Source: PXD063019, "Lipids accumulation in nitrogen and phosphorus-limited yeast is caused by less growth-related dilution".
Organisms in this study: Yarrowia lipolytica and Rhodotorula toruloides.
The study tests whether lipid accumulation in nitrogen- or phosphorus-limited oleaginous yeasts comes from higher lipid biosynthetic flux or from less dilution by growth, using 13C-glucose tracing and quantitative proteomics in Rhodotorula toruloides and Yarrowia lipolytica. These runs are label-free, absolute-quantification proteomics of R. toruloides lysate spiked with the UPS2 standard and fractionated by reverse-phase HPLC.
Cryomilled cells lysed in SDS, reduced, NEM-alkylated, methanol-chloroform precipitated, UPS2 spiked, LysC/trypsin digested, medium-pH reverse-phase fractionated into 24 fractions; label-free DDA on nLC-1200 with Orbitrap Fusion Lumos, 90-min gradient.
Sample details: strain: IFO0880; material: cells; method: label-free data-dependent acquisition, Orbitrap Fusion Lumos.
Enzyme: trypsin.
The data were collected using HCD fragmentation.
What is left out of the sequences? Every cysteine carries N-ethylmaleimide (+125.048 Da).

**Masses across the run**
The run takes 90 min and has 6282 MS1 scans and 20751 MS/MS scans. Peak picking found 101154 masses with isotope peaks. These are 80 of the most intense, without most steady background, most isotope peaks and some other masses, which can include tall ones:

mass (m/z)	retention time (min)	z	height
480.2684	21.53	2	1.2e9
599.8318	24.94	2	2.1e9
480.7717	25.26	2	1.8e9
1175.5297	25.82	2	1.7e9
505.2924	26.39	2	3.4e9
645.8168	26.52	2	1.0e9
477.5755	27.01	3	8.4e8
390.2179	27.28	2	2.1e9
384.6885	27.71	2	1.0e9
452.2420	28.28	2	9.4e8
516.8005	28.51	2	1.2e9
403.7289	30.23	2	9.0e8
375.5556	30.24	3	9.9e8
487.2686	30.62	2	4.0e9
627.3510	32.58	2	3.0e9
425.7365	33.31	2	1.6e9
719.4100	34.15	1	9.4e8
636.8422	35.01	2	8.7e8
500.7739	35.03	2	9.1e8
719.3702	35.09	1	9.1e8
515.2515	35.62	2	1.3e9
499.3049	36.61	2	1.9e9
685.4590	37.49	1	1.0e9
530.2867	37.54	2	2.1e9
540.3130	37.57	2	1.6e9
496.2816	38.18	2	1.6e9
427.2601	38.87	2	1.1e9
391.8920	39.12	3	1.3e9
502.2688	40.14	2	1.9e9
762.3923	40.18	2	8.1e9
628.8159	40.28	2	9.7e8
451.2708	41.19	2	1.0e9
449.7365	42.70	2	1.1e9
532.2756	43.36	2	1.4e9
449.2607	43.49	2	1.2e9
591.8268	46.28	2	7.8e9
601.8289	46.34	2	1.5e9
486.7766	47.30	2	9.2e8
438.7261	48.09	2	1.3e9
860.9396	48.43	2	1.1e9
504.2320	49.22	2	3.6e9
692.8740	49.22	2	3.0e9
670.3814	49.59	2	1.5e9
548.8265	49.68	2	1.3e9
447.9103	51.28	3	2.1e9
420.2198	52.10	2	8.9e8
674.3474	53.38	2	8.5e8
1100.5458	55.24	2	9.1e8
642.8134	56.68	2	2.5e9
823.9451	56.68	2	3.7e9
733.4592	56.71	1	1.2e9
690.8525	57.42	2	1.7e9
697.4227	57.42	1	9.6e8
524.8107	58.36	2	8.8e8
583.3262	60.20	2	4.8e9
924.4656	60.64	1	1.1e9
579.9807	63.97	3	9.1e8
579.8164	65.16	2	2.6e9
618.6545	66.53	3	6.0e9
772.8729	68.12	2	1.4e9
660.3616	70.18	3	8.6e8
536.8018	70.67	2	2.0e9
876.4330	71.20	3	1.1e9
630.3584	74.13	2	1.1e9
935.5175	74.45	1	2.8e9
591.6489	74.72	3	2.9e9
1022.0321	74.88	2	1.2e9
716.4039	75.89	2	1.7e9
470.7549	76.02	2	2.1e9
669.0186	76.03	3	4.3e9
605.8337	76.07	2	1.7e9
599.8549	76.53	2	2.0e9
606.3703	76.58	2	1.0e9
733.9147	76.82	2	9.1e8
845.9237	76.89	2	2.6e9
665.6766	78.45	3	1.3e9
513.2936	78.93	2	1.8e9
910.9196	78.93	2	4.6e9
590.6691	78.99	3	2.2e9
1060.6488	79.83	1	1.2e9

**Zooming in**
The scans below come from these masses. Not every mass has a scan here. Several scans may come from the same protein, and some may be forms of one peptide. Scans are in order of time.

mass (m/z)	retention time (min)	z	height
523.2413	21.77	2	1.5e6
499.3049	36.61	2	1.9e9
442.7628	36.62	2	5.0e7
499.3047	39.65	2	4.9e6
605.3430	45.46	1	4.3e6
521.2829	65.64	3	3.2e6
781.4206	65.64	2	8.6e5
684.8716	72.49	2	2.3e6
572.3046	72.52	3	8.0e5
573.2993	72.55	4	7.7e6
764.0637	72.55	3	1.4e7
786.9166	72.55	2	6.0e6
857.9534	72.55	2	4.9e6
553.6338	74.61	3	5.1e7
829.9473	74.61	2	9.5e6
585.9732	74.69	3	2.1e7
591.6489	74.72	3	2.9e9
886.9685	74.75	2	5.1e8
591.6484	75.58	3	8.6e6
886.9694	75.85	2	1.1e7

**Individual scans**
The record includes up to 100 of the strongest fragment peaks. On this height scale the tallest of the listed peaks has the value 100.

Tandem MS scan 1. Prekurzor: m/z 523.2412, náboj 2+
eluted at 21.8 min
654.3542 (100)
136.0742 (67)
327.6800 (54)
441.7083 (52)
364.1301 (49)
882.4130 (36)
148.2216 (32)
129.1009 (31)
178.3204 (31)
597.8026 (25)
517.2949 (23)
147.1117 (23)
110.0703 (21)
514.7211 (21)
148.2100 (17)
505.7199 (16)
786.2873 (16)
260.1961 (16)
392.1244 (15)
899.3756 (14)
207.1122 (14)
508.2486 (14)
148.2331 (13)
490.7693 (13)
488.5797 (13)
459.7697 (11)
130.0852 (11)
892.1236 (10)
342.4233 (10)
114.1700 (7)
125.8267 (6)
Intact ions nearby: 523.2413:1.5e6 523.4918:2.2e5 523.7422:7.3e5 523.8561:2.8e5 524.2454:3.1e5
Annotation: 147.11: y1 +K, 260.20: y2 +L, 517.29: y4 +EQ, 654.35: y5 +H, 327.68: y5^2+, 882.41: y6 +C, 441.71: y6^2+, 392.12: b2 +YC, 786.29: b5 +HEQ, 899.38: b6 +L, 129.10: y1-H2O, 130.09: y1-NH3, 364.13: a2, 514.72: parent-NH3^2+, 508.25: internal-HEQL, 110.07: imm. H, 136.07: imm. Y
Best match: YCHEQLK
ID confidence: 99%

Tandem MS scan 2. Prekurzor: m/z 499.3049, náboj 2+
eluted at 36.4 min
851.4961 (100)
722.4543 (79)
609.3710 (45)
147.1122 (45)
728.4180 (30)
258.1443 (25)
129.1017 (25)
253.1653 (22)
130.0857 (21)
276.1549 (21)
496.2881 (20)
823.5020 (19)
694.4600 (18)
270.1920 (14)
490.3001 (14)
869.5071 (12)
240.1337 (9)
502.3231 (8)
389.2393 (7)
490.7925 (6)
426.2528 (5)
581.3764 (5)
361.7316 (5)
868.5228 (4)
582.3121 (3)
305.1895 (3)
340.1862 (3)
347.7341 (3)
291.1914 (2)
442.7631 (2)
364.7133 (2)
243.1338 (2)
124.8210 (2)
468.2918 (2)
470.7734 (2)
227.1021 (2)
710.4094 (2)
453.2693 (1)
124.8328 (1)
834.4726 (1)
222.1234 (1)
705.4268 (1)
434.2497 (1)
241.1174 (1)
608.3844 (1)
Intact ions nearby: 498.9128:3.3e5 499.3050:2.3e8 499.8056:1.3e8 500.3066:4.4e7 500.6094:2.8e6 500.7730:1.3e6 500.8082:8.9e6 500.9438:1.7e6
Annotation: 147.11: y1 +K, 276.15: y2 +E, 389.24: y3 +L, 502.32: y4 +L, 728.42: y6 +PE, 364.71: y6^2+, 442.76: y7^2+ +R, 270.19: b2 +LR, 496.29: b4 +PE, 609.37: b5 +L, 305.19: b5^2+, 722.45: b6 +L, 361.73: b6^2+, 851.50: b7 +E, 426.25: b7^2+, 129.10: y1-H2O, 130.09: y1-NH3, 258.14: y2-H2O, 710.41: y6-H2O, 434.25: y7-NH3^2+, 253.17: b2-NH3, 240.13: b4-NH3^2+, 705.43: b6-NH3, 834.47: b7-NH3, 468.29: a4, 581.38: a5, 694.46: a6, 823.50: a7, 490.30: parent-H2O^2+, 490.79: parent-NH3^2+, 227.10: internal-PE, 243.13: internal-EL, 340.19: internal-PEL, 453.27: internal-PELL, 582.31: internal-PELLE
Best match: LRPELLEK
ID confidence: 99%

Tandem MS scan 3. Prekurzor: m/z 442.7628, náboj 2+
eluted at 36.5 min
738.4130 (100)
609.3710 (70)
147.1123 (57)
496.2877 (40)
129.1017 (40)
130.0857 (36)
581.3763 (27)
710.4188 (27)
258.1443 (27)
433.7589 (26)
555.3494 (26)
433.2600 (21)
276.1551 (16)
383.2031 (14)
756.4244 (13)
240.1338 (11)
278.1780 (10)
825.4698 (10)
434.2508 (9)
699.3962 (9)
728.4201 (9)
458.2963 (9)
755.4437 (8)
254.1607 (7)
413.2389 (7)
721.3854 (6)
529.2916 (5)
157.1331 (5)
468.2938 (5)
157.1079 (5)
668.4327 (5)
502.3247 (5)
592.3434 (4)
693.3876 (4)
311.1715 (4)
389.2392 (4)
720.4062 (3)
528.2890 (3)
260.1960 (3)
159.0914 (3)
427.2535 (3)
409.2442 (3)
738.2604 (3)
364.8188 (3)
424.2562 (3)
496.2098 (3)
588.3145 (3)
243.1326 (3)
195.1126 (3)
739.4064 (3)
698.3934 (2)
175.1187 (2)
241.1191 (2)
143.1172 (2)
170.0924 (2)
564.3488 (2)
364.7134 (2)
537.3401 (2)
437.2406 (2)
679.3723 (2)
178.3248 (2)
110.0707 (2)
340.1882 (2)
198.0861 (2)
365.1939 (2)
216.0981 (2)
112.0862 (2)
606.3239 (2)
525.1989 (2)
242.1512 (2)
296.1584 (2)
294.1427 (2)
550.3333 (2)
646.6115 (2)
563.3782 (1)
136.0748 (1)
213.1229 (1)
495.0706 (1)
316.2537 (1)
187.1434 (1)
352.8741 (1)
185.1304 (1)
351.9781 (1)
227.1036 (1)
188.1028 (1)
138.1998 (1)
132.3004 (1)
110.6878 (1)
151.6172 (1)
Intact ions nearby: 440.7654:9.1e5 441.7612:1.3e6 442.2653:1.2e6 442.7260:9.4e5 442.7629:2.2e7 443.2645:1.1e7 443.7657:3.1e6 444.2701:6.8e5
Relative to scan 2, this peptide measures about 113.08 Da lighter. The two peak together, so the shorter may have broken off the longer in the ion source. The peaks in common include scan 2's y1, y2, y3, y4, y6 and y6^2+. Shifted by that mass: scan 2's b4 to 383.20 (b3 here), b5 to 496.29 (b4 here), b6 to 609.37 (b5 here), b7 to 738.41 (b6 here).
Annotation: 147.11: y1 +K, 276.16: y2 +E, 389.24: y3 +L, 502.32: y4 +L, 728.42: y6 +PE, 364.71: y6^2+, 254.16: b2 +RP, 383.20: b3 +E, 496.29: b4 +L, 609.37: b5 +L, 738.41: b6 +E, 129.10: y1-H2O, 130.09: y1-NH3, 258.14: y2-H2O, 365.19: b3-H2O, 240.13: b4-NH3^2+, 592.34: b5-NH3, 720.41: b6-H2O, 721.39: b6-NH3, 468.29: a4, 581.38: a5, 710.42: a6, 433.76: parent-H2O^2+, 434.25: parent-NH3^2+, 227.10: internal-PE, 243.13: internal-EL, 340.19: internal-PEL, 112.09: imm. R-NH3
Best match: RPELLEK
ID confidence: 99%

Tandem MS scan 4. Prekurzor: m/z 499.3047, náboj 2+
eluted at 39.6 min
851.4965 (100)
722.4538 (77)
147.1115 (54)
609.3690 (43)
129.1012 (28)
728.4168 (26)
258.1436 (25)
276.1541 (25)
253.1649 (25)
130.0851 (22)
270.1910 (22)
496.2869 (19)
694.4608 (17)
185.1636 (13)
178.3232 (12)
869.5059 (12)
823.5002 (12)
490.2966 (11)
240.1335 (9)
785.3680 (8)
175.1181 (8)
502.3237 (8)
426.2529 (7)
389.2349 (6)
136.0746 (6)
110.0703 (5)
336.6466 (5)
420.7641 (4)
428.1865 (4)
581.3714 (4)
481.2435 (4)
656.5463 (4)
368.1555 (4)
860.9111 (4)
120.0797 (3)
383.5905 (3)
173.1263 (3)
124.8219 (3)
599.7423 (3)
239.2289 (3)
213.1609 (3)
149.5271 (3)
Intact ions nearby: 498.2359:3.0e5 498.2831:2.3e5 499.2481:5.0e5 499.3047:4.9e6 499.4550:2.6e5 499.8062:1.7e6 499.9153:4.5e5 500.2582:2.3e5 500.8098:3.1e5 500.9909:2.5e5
The same precursor as scan 2, but 3 min later. Shared peaks include scan 2's b6, b7, b7^2+, y1, y2, y3, y4 and y6.
Annotation: 147.11: y1 +K, 276.15: y2 +E, 389.23: y3 +L, 502.32: y4 +L, 728.42: y6 +PE, 270.19: b2 +LR, 496.29: b4 +PE, 609.37: b5 +L, 722.45: b6 +L, 851.50: b7 +E, 426.25: b7^2+, 129.10: y1-H2O, 130.09: y1-NH3, 258.14: y2-H2O, 253.16: b2-NH3, 240.13: b4-NH3^2+, 581.37: a5, 694.46: a6, 823.50: a7, 490.30: parent-H2O^2+
Best match: LRPELLEK
ID confidence: 99%

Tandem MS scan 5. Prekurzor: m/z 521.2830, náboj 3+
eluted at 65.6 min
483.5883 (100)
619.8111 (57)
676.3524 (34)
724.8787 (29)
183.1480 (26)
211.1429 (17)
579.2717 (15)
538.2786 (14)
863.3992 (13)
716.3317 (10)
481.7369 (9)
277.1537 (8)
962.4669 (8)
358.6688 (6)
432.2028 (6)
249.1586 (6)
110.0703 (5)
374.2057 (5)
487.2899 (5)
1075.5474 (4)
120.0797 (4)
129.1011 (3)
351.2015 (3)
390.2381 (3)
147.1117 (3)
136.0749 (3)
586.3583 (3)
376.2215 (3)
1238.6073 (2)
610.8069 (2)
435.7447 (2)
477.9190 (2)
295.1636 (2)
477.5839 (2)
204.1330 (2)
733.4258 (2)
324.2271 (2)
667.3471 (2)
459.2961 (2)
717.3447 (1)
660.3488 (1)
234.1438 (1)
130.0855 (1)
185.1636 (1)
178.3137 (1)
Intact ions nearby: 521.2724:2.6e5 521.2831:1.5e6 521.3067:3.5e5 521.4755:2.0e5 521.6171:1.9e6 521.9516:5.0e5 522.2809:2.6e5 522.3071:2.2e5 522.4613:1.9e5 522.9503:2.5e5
Annotation: 147.11: y1 +K, 234.14: y2 +S, 579.27: y7, 716.33: y8 +H, 358.67: y8^2+, 863.40: y9 +F, 432.20: y9^2+, 962.47: y10 +V, 481.74: y10^2+, 1075.55: y11 +L, 538.28: y11^2+, 1238.61: y12 +Y, 619.81: y12^2+, 676.35: y13^2+ +I, 724.88: y14^2+ +P, 483.59: y14^3+, 211.14: b2 +LP, 324.23: b3 +I, 487.29: b4 +Y, 129.10: y1-H2O, 130.09: y1-NH3, 610.81: y12-H2O^2+, 667.35: y13-H2O^2+, 183.15: a2, 459.30: a4, 249.16: internal-IY-CO, 277.15: internal-IY, 374.21: internal-PIY, 376.22: internal-YLV, 390.24: internal-IYL, 586.36: internal-PIYLV, 733.43: internal-PIYLVF, 110.07: imm. H, 120.08: imm. F, 136.07: imm. Y
Best match: LPIYLVFHGGSGSSK
ID confidence: 99%

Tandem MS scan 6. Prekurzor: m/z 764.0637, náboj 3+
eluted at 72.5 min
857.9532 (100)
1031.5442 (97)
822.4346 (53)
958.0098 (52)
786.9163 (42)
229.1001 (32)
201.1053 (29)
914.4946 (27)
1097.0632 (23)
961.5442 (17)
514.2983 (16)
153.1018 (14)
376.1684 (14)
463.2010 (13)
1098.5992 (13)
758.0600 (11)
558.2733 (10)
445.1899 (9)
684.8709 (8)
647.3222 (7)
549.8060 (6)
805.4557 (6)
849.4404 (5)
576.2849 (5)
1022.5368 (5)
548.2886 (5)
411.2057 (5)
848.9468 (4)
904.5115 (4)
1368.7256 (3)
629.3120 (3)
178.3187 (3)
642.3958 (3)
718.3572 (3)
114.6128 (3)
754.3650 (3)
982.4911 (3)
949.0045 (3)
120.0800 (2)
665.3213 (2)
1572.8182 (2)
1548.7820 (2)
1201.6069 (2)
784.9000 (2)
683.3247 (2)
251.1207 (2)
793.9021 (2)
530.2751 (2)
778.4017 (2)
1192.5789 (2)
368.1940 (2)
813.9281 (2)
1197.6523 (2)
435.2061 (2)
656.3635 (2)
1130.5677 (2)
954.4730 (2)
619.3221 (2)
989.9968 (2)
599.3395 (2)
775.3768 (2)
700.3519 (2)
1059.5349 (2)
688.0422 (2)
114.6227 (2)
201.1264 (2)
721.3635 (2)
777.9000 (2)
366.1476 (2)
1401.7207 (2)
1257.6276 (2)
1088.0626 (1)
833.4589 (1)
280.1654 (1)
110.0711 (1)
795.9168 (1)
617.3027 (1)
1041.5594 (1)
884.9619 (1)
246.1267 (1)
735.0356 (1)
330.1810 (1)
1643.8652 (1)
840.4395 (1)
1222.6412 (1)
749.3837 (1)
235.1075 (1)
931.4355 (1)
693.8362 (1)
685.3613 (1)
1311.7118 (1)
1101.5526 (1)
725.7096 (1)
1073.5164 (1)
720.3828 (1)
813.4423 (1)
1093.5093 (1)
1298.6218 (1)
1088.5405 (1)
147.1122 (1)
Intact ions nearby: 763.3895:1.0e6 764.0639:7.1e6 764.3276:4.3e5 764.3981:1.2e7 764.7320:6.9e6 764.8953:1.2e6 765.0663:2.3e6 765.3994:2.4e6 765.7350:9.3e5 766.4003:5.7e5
Annotation: 147.11: y1 +K, 514.30: y5, 642.40: y6 +K, 805.46: y7 +Y, 961.54: y9 +GV, 1098.60: y10 +H, 549.81: y10^2+, 599.34: y11^2+ +V, 1311.71: y12 +N, 656.36: y12^2+, 1368.73: y13 +G, 684.87: y13^2+, 1572.82: y15 +GF, 786.92: y15^2+, 1643.87: y16 +A, 822.43: y16^2+, 857.95: y17^2+ +A, 914.49: y18^2+ +I, 958.01: y19^2+ +S, 1031.54: y20^2+ +F, 1097.06: y21^2+ +M, 229.10: b2 +PM, 376.17: b3 +F, 463.20: b4 +S, 576.28: b5 +I, 647.32: b6 +A, 718.36: b7 +A, 775.38: b8 +G, 1093.51: b11 +FGN, 1192.58: b12 +V, 665.32: b13^2+ +H, 693.84: b14^2+ +G, 778.40: y15-NH3^2+, 813.93: y16-NH3^2+, 849.44: y17-NH3^2+, 949.00: y19-H2O^2+, 1022.54: y20-H2O^2+, 1088.06: y21-H2O^2+, 1088.54: y21-NH3^2+, 445.19: b4-H2O, 558.27: b5-H2O, 629.31: b6-H2O, 700.35: b7-H2O, 201.11: a2, 435.21: a4, 548.29: a5, 619.32: a6, 758.06: parent-H2O^3+, 235.11: internal-FS, 366.15: internal-MFS, 368.19: internal-PGNV, 110.07: imm. H, 120.08: imm. F
Best match: PMFSIAAGFGNVHGVYKPGNVK
ID confidence: 99%

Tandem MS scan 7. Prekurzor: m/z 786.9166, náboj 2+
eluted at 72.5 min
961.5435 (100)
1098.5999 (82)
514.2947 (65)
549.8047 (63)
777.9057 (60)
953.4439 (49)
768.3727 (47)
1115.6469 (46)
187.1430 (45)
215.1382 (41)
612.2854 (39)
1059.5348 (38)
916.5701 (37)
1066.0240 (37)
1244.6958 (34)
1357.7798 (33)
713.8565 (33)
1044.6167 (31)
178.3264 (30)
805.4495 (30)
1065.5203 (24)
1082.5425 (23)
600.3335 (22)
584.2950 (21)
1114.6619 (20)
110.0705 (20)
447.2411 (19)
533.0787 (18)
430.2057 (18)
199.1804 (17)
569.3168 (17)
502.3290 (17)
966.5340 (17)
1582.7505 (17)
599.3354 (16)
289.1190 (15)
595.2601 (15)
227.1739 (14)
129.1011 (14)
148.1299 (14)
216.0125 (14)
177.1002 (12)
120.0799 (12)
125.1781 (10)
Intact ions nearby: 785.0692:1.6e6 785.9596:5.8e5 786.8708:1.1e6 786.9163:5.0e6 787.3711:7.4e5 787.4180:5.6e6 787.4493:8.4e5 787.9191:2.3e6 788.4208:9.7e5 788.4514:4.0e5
Compared with scan 6, the neutral mass is about 717.35 Da lighter. The two peak together, so the shorter may have broken off the longer in the ion source. Shared peaks include scan 6's y5, y7, y9, y10, y10^2+ and y11^2+.
Annotation: 514.29: y5, 805.45: y7 +YK, 961.54: y9 +GV, 1098.60: y10 +H, 549.80: y10^2+, 599.34: y11^2+ +V, 612.29: b6, 768.37: b8 +GV, 1059.53: b10 +YK, 713.86: b14^2+, 129.10: y1-H2O, 595.26: b6-NH3, 177.10: a2, 777.91: parent-H2O^2+, 110.07: imm. H, 120.08: imm. F
Best match: GFGNVHGVYKPGNVK
ID confidence: 90%

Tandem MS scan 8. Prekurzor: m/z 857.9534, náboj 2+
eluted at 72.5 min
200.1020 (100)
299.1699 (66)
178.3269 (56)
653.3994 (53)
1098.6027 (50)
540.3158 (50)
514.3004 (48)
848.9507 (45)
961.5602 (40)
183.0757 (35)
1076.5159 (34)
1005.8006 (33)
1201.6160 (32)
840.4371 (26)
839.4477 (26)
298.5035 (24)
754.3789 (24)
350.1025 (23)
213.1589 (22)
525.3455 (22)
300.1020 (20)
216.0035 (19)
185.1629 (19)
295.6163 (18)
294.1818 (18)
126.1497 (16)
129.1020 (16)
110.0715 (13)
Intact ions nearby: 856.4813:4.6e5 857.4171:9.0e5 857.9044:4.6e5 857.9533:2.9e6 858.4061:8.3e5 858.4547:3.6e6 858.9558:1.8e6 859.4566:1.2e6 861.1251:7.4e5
Compared with scan 7, this peptide measures about 142.07 Da heavier. The two peak together, so the shorter may have broken off the longer in the ion source. Recurring here: scan 7's y5, y9 and y10. Shifted by that mass: scan 7's b10 to 1201.62 (b12 here).
Annotation: 514.30: y5, 961.56: y9, 1098.60: y10 +H, 200.10: b3 +AAG, 1201.62: b12, 129.10: y1-H2O, 848.95: parent-H2O^2+, 110.07: imm. H
Best match: AAGFGNVHGVYKPGNVK
ID confidence: 90%

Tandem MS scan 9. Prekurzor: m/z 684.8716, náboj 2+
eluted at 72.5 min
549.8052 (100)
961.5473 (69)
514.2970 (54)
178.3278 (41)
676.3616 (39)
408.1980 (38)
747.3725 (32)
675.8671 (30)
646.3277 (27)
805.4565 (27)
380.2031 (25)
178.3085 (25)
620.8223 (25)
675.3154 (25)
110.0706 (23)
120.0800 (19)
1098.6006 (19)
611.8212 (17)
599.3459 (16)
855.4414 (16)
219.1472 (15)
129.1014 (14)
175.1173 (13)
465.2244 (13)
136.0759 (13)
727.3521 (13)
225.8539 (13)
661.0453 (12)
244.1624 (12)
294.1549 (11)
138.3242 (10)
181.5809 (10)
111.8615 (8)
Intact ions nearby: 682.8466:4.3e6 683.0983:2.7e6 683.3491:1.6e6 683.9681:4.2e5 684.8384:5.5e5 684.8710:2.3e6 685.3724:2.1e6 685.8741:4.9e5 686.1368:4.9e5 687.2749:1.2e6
Against scan 7, this peptide measures about 204.09 Da lighter. Shared peaks include scan 7's y5, y7, y9, y10, y10^2+ and y11^2+. Shifted by that mass, divided by the ion's charge: that scan's b6 to 408.20 (b4 here), b10 to 855.44 (b8 here), b14^2+ to 611.82 (b12^2+ here).
Annotation: 514.30: y5, 805.46: y7 +YK, 961.55: y9 +GV, 1098.60: y10 +H, 549.81: y10^2+, 599.35: y11^2+ +V, 408.20: b4, 465.22: b5 +G, 727.35: b7 +VY, 855.44: b8 +K, 611.82: b12^2+, 129.10: y1-H2O, 380.20: a4, 675.87: parent-H2O^2+, 676.36: parent-NH3^2+, 294.15: internal-VHG, 110.07: imm. H, 136.08: imm. Y
Best match: GNVHGVYKPGNVK
ID confidence: 99%

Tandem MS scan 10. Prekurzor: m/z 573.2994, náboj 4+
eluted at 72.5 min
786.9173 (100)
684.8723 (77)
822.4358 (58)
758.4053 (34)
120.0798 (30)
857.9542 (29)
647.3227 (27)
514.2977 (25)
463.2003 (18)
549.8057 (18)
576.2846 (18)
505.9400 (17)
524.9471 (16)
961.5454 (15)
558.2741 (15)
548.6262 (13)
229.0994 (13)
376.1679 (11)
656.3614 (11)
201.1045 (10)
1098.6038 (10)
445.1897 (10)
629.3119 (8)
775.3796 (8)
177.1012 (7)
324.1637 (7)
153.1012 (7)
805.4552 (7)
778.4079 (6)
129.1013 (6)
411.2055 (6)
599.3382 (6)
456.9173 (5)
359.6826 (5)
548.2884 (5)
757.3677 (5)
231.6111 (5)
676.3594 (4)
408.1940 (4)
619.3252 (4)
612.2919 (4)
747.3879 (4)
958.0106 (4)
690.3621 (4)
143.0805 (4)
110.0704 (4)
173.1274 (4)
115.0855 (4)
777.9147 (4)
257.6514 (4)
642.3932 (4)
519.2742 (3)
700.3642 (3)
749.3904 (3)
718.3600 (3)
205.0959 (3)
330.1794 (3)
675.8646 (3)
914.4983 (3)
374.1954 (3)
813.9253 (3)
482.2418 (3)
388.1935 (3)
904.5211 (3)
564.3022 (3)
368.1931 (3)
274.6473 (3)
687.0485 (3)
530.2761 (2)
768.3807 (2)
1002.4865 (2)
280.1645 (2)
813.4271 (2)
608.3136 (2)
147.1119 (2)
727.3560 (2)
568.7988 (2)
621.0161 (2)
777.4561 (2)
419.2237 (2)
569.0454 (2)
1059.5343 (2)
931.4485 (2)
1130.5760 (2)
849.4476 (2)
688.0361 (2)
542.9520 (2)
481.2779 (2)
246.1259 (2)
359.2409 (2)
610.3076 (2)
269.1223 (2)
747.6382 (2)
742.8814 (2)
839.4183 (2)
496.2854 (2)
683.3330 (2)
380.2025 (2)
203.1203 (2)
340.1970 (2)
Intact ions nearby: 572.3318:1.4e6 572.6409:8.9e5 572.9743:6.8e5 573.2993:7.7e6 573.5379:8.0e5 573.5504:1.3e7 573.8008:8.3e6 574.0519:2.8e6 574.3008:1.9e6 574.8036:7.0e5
The same neutral mass as scan 6, in a different charge state and at about the same time. Shared peaks include that scan's y11^2+, y12^2+, y13^2+, y15^2+, y16^2+, y17^2+, y18^2+ and y19^2+.
Annotation: 147.11: y1 +K, 514.30: y5, 257.65: y5^2+, 642.39: y6 +K, 805.46: y7 +Y, 904.52: y8 +V, 961.55: y9 +G, 481.28: y9^2+, 1098.60: y10 +H, 549.81: y10^2+, 599.34: y11^2+ +V, 656.36: y12^2+ +N, 684.87: y13^2+ +G, 456.92: y13^3+, 758.41: y14^2+ +F, 505.94: y14^3+, 786.92: y15^2+ +G, 524.95: y15^3+, 822.44: y16^2+ +A, 548.63: y16^3+, 857.95: y17^2+ +A, 914.50: y18^2+ +I, 958.01: y19^2+ +S, 688.04: y20^3+ +F, 229.10: b2 +PM, 376.17: b3 +F, 463.20: b4 +S, 576.28: b5 +I, 647.32: b6 +A, 718.36: b7 +A, 775.38: b8 +G, 129.10: y1-H2O, 676.36: y13-NH3^2+, 778.41: y15-NH3^2+, 813.93: y16-NH3^2+, 849.45: y17-NH3^2+, 445.19: b4-H2O, 558.27: b5-H2O, 629.31: b6-H2O, 757.37: b8-H2O, 201.10: a2, 548.29: a5, 619.33: a6, 690.36: a7, 747.39: a8, 568.80: parent-H2O^4+, 569.05: parent-NH3^4+, 115.09: internal-AA-CO, 143.08: internal-AA, 177.10: internal-GF-CO, 205.10: internal-GF, 269.12: internal-PGN, 368.19: internal-PGNV, 110.07: imm. H, 120.08: imm. F
Best match: PMFSIAAGFGNVHGVYKPGNVK
ID confidence: 99%

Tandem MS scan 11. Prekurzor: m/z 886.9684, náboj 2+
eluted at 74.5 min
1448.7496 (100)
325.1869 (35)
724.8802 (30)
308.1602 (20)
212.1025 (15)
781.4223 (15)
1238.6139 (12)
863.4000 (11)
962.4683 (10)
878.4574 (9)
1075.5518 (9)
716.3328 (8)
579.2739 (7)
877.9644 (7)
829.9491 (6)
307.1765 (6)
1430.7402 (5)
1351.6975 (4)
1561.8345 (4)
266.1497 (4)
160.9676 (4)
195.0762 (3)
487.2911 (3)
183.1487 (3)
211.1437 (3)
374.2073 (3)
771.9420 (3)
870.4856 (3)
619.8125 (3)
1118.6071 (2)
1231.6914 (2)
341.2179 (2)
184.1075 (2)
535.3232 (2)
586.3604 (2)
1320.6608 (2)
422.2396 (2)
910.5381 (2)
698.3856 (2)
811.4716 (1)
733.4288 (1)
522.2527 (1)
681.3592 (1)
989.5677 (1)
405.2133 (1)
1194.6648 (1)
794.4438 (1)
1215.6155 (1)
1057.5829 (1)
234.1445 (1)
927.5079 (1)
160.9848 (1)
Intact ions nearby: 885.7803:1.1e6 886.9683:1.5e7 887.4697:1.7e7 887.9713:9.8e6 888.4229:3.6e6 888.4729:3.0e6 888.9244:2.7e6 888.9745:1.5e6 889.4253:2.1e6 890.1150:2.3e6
Compared with scan 5, this peptide measures about 211.10 Da heavier. Shared peaks include that scan's y7, y8, y9, y10, y11, y12, y12^2+ and y14^2+. Shifted by that mass: scan 5's b2 to 422.24 (b4 here), b3 to 535.32 (b5 here), b4 to 698.39 (b6 here).
Annotation: 234.14: y2 +SK, 522.25: y6, 579.27: y7 +G, 716.33: y8 +H, 863.40: y9 +F, 962.47: y10 +V, 1075.55: y11 +L, 1238.61: y12 +Y, 619.81: y12^2+, 1351.70: y13 +I, 1448.75: y14 +P, 724.88: y14^2+, 1561.83: y15 +L, 781.42: y15^2+, 829.95: y16^2+ +P, 212.10: b2 +NP, 325.19: b3 +L, 422.24: b4 +P, 535.32: b5 +I, 698.39: b6 +Y, 811.47: b7 +L, 910.54: b8 +V, 1194.66: b10 +FH, 1430.74: y14-H2O, 195.08: b2-NH3, 307.18: b3-H2O, 308.16: b3-NH3, 405.21: b4-NH3, 681.36: b6-NH3, 794.44: b7-NH3, 184.11: a2, 877.96: parent-H2O^2+, 878.46: parent-NH3^2+, 183.15: internal-PL-CO, 211.14: internal-PL, 374.21: internal-PIY, 487.29: internal-LPIY, 586.36: internal-PIYLV, 733.43: internal-PIYLVF
Best match: NPLPIYLVFHGGSGSSK
ID confidence: 99%

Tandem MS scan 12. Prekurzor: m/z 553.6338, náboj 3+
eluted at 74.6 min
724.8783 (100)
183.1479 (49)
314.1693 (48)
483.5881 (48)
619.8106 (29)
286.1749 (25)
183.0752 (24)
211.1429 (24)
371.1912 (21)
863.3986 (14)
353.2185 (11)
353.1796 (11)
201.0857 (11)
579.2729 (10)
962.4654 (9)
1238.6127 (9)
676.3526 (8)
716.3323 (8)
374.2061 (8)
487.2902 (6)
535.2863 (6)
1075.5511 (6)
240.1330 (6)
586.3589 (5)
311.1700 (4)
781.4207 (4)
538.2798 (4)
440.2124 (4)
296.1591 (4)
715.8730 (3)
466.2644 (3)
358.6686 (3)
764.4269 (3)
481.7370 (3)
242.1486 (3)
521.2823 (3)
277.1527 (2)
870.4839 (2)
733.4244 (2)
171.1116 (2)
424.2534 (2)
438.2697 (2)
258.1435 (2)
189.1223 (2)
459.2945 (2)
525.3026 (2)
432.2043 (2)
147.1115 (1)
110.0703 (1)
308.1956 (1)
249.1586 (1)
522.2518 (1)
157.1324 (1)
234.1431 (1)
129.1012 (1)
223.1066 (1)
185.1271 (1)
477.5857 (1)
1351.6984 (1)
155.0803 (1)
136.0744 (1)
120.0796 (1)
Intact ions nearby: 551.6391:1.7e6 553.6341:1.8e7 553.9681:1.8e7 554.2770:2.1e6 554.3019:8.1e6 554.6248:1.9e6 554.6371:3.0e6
Compared with scan 5, the neutral mass is about 97.05 Da heavier. Recurring here: that scan's y10^2+, y11, y11^2+, y12, y12^2+, y13^2+, y14^2+ and y14^3+. Shifted by that mass: scan 5's b2 to 308.20 (b3 here).
Annotation: 147.11: y1 +K, 234.14: y2 +S, 522.25: y6, 579.27: y7 +G, 716.33: y8 +H, 358.67: y8^2+, 863.40: y9 +F, 432.20: y9^2+, 962.47: y10 +V, 481.74: y10^2+, 1075.55: y11 +L, 538.28: y11^2+, 1238.61: y12 +Y, 619.81: y12^2+, 1351.70: y13 +I, 676.35: y13^2+, 724.88: y14^2+ +P, 483.59: y14^3+, 781.42: y15^2+ +L, 521.28: y15^3+, 211.14: b2 +PL, 308.20: b3 +P, 129.10: y1-H2O, 715.87: y14-H2O^2+, 183.15: a2, 249.16: internal-IY-CO, 277.15: internal-IY, 374.21: internal-PIY, 487.29: internal-LPIY, 586.36: internal-PIYLV, 733.42: internal-PIYLVF, 110.07: imm. H, 120.08: imm. F, 136.07: imm. Y
Best match: PLPIYLVFHGGSGSSK
ID confidence: 99%

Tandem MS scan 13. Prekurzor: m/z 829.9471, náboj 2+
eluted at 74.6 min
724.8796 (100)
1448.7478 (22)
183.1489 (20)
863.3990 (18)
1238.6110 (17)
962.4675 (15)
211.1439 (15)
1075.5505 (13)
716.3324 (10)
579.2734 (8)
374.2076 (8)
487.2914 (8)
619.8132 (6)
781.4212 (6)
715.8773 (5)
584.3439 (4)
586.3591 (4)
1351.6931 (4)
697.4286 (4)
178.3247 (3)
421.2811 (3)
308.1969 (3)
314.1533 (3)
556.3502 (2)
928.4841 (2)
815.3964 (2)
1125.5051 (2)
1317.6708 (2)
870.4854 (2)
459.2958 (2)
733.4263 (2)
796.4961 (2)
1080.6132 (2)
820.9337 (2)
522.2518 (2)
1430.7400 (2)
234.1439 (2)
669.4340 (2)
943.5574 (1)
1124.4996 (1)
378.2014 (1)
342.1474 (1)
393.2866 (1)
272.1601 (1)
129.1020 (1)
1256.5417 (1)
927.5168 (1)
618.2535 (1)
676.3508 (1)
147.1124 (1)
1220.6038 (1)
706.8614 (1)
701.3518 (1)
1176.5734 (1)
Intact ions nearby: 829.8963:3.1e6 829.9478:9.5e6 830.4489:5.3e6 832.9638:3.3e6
Same neutral mass as scan 12, in a different charge state and at about the same time. Recurring here: scan 12's y10, y11, y12, y12^2+, y13, y13^2+, y14^2+ and y15^2+.
Annotation: 147.11: y1 +K, 234.14: y2 +S, 378.20: y4 +GS, 522.25: y6 +GS, 579.27: y7 +G, 716.33: y8 +H, 863.40: y9 +F, 962.47: y10 +V, 1075.55: y11 +L, 1238.61: y12 +Y, 619.81: y12^2+, 1351.69: y13 +I, 676.35: y13^2+, 1448.75: y14 +P, 724.88: y14^2+, 781.42: y15^2+ +L, 211.14: b2 +PL, 308.20: b3 +P, 421.28: b4 +I, 584.34: b5 +Y, 697.43: b6 +L, 796.50: b7 +V, 943.56: b8 +F, 1080.61: b9 +H, 129.10: y1-H2O, 1220.60: y12-H2O, 1430.74: y14-H2O, 715.88: y14-H2O^2+, 183.15: a2, 393.29: a4, 556.35: a5, 669.43: a6, 820.93: parent-H2O^2+, 374.21: internal-PIY, 487.29: internal-LPIY, 586.36: internal-PIYLV, 733.43: internal-PIYLVF
Best match: PLPIYLVFHGGSGSSK
ID confidence: 99%

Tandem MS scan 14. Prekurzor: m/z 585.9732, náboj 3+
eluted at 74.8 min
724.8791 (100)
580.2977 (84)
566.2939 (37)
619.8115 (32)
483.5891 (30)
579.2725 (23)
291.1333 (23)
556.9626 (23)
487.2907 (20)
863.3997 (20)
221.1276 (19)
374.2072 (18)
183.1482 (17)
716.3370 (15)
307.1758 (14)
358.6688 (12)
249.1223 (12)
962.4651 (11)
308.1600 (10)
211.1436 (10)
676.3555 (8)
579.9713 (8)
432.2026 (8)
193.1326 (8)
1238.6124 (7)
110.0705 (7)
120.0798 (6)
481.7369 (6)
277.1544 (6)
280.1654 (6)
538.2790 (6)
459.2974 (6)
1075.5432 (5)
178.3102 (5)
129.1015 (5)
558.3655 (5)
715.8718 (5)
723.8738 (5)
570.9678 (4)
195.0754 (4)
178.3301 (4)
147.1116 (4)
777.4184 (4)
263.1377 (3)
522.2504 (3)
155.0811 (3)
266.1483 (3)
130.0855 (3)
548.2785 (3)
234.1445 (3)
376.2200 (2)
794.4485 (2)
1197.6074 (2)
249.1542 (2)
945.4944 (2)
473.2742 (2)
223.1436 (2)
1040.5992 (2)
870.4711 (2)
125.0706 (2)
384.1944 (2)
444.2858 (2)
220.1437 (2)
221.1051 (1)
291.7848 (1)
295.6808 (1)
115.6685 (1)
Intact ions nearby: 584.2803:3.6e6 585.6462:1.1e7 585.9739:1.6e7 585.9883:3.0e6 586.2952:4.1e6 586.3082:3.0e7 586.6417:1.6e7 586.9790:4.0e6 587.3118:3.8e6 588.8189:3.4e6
Compared with scan 11, the neutral mass is about 17.02 Da lighter. Shared peaks include scan 11's y7, y8, y9, y10, y11, y12, y12^2+ and y14^2+. Moved by the same mass: that scan's b2 to 195.08, b3 to 308.16, b7 to 794.45.
Annotation: 147.11: y1 +K, 234.14: y2 +S, 522.25: y6, 579.27: y7 +G, 716.34: y8 +H, 358.67: y8^2+, 863.40: y9 +F, 432.20: y9^2+, 962.47: y10 +V, 481.74: y10^2+, 1075.54: y11 +L, 538.28: y11^2+, 1238.61: y12 +Y, 619.81: y12^2+, 676.36: y13^2+ +I, 724.88: y14^2+ +P, 483.59: y14^3+, 195.08: b2 +N[Ammonia-loss]P, 308.16: b3 +L, 794.45: b7, 129.10: y1-H2O, 130.09: y1-NH3, 715.87: y14-H2O^2+, 291.13: b3-NH3, 777.42: b7-NH3, 280.17: a3, 579.97: parent-H2O^3+, 580.30: parent-NH3^3+, 183.15: internal-PL-CO, 211.14: internal-PL, 277.15: internal-IY, 374.21: internal-PIY, 376.22: internal-YLV, 487.29: internal-LPIY, 110.07: imm. H, 120.08: imm. F
Best match: N[Ammonia-loss]PLPIYLVFHGGSGSSK
ID confidence: 75%

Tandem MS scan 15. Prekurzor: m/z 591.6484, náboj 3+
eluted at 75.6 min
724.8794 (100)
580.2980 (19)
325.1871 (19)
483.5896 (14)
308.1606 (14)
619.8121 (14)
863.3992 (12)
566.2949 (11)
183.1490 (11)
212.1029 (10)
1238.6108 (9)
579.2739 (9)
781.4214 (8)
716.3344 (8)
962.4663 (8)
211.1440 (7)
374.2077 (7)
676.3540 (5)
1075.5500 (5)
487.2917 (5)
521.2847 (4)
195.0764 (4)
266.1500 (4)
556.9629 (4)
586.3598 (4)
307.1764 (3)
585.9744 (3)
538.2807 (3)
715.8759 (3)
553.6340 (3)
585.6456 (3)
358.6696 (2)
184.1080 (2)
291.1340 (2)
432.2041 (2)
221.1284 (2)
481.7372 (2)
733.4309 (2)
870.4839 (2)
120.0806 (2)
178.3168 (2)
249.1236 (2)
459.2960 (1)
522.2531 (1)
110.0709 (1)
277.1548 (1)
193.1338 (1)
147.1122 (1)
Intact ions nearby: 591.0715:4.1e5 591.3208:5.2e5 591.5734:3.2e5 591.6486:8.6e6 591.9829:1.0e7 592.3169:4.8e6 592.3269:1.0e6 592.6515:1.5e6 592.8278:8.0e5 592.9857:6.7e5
Same neutral mass as scan 11, in a different charge state. The peaks in common include scan 11's y8, y9, y10, y11, y12, y12^2+, y14^2+ and y15^2+.
Annotation: 147.11: y1 +K, 522.25: y6, 579.27: y7 +G, 716.33: y8 +H, 358.67: y8^2+, 863.40: y9 +F, 432.20: y9^2+, 962.47: y10 +V, 481.74: y10^2+, 1075.55: y11 +L, 538.28: y11^2+, 1238.61: y12 +Y, 619.81: y12^2+, 676.35: y13^2+ +I, 724.88: y14^2+ +P, 483.59: y14^3+, 781.42: y15^2+ +L, 521.28: y15^3+, 553.63: y16^3+ +P, 212.10: b2 +NP, 325.19: b3 +L, 715.88: y14-H2O^2+, 195.08: b2-NH3, 307.18: b3-H2O, 308.16: b3-NH3, 184.11: a2, 585.65: parent-H2O^3+, 585.97: parent-NH3^3+, 183.15: internal-PL-CO, 211.14: internal-PL, 277.15: internal-IY, 374.21: internal-PIY, 487.29: internal-LPIY, 586.36: internal-PIYLV, 733.43: internal-PIYLVF, 110.07: imm. H, 120.08: imm. F
Best match: NPLPIYLVFHGGSGSSK
ID confidence: 99%

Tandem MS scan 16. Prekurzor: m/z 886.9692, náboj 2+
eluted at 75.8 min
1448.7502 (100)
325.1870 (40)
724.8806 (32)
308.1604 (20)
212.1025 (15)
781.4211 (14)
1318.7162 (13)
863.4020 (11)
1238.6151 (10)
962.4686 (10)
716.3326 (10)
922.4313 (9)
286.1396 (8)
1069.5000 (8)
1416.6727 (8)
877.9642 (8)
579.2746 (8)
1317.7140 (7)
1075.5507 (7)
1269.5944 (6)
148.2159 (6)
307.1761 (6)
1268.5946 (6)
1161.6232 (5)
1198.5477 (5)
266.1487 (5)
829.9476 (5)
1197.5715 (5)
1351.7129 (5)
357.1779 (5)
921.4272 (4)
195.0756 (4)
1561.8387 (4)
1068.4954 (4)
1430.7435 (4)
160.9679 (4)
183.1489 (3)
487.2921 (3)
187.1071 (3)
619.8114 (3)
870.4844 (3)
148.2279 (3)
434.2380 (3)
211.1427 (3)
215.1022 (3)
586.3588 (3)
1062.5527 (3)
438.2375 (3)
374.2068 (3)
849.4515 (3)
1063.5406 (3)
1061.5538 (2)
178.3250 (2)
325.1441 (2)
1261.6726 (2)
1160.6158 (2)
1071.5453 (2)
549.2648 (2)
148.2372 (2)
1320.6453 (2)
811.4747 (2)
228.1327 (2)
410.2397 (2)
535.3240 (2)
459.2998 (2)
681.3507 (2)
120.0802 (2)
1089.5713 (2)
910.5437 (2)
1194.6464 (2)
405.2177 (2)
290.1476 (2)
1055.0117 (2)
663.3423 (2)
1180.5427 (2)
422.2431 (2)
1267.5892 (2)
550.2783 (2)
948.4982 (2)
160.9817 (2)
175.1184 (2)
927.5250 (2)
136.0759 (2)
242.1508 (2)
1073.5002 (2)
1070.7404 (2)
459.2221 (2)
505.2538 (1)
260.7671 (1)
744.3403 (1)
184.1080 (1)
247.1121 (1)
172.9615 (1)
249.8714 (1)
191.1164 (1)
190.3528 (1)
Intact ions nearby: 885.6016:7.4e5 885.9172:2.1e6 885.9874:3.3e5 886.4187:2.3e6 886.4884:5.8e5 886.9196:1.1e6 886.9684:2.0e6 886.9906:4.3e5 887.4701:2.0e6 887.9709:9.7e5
The same neutral mass as scan 15, at another charge and at about the same time. The peaks in common include that scan's y8, y9, y10, y11, y12, y12^2+, y14^2+ and y15^2+.
Annotation: 579.27: y7, 716.33: y8 +H, 863.40: y9 +F, 962.47: y10 +V, 1075.55: y11 +L, 1238.62: y12 +Y, 619.81: y12^2+, 1351.71: y13 +I, 1448.75: y14 +P, 724.88: y14^2+, 1561.84: y15 +L, 781.42: y15^2+, 829.95: y16^2+ +P, 212.10: b2 +NP, 325.19: b3 +L, 422.24: b4 +P, 535.32: b5 +I, 811.47: b7 +YL, 910.54: b8 +V, 1430.74: y14-H2O, 195.08: b2-NH3, 307.18: b3-H2O, 308.16: b3-NH3, 405.22: b4-NH3, 184.11: a2, 877.96: parent-H2O^2+, 183.15: internal-PL-CO, 211.14: internal-PL, 374.21: internal-PIY, 487.29: internal-LPIY, 586.36: internal-PIYLV, 120.08: imm. F, 136.08: imm. Y
Best match: NPLPIYLVFHGGSGSSK
ID confidence: 99%
Probably mixed in: DVAAFAQFGSDLDASTR (2+), giving 175.12: y1, 215.10: b2, 286.14: b3, 357.18: b4, 434.24: y4, 549.26: y5, 921.43: y9, 1068.50: y10, 1267.59: y12

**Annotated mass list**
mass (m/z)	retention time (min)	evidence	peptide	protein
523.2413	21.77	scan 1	YCHEQLK	fructose-bisphosphate aldolase (A0A0K3CGG0)
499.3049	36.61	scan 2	LRPELLEK	fructose-bisphosphate aldolase (A0A0K3CGG0)
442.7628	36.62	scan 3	RPELLEK	fructose-bisphosphate aldolase (A0A0K3CGG0)
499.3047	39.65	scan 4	LRPELLEK	fructose-bisphosphate aldolase (A0A0K3CGG0)
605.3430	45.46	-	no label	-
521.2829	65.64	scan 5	LPIYLVFHGGSGSSK	fructose-bisphosphate aldolase (A0A0K3CGG0)
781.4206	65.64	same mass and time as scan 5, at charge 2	LPIYLVFHGGSGSSK	fructose-bisphosphate aldolase (A0A0K3CGG0)
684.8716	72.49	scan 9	GNVHGVYKPGNVK	fructose-bisphosphate aldolase (A0A0K3CGG0)
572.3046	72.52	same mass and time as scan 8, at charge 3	AAGFGNVHGVYKPGNVK	fructose-bisphosphate aldolase (A0A0K3CGG0)
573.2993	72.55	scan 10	PMFSIAAGFGNVHGVYKPGNVK	fructose-bisphosphate aldolase (A0A0K3CGG0)
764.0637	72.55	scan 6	PMFSIAAGFGNVHGVYKPGNVK	fructose-bisphosphate aldolase (A0A0K3CGG0)
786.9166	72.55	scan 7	GFGNVHGVYKPGNVK	fructose-bisphosphate aldolase (A0A0K3CGG0)
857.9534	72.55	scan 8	AAGFGNVHGVYKPGNVK	fructose-bisphosphate aldolase (A0A0K3CGG0)
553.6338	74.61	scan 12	PLPIYLVFHGGSGSSK	fructose-bisphosphate aldolase (A0A0K3CGG0)
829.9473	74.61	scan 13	PLPIYLVFHGGSGSSK	fructose-bisphosphate aldolase (A0A0K3CGG0)
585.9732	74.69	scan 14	N[Ammonia-loss]PLPIYLVFHGGSGSSK (uncertain)	fructose-bisphosphate aldolase (A0A0K3CGG0), if the peptide is right
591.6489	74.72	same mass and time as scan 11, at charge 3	NPLPIYLVFHGGSGSSK	fructose-bisphosphate aldolase (A0A0K3CGG0)
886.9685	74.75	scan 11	NPLPIYLVFHGGSGSSK	fructose-bisphosphate aldolase (A0A0K3CGG0)
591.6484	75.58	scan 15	NPLPIYLVFHGGSGSSK	fructose-bisphosphate aldolase (A0A0K3CGG0)
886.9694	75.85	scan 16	NPLPIYLVFHGGSGSSK	fructose-bisphosphate aldolase (A0A0K3CGG0)

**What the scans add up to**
- Scans 1, 2, 3, 4, 5, 6, 7, 8, 9, 10, 11, 12, 13, 15 and 16: 10 peptides of fructose-bisphosphate aldolase (FGENESH: predicted gene_7.294, A0A0K3CGG0). These scans cover residues 560-589, 593-599 and 602-618 of its 705 residues. Scan 14 may belong here too.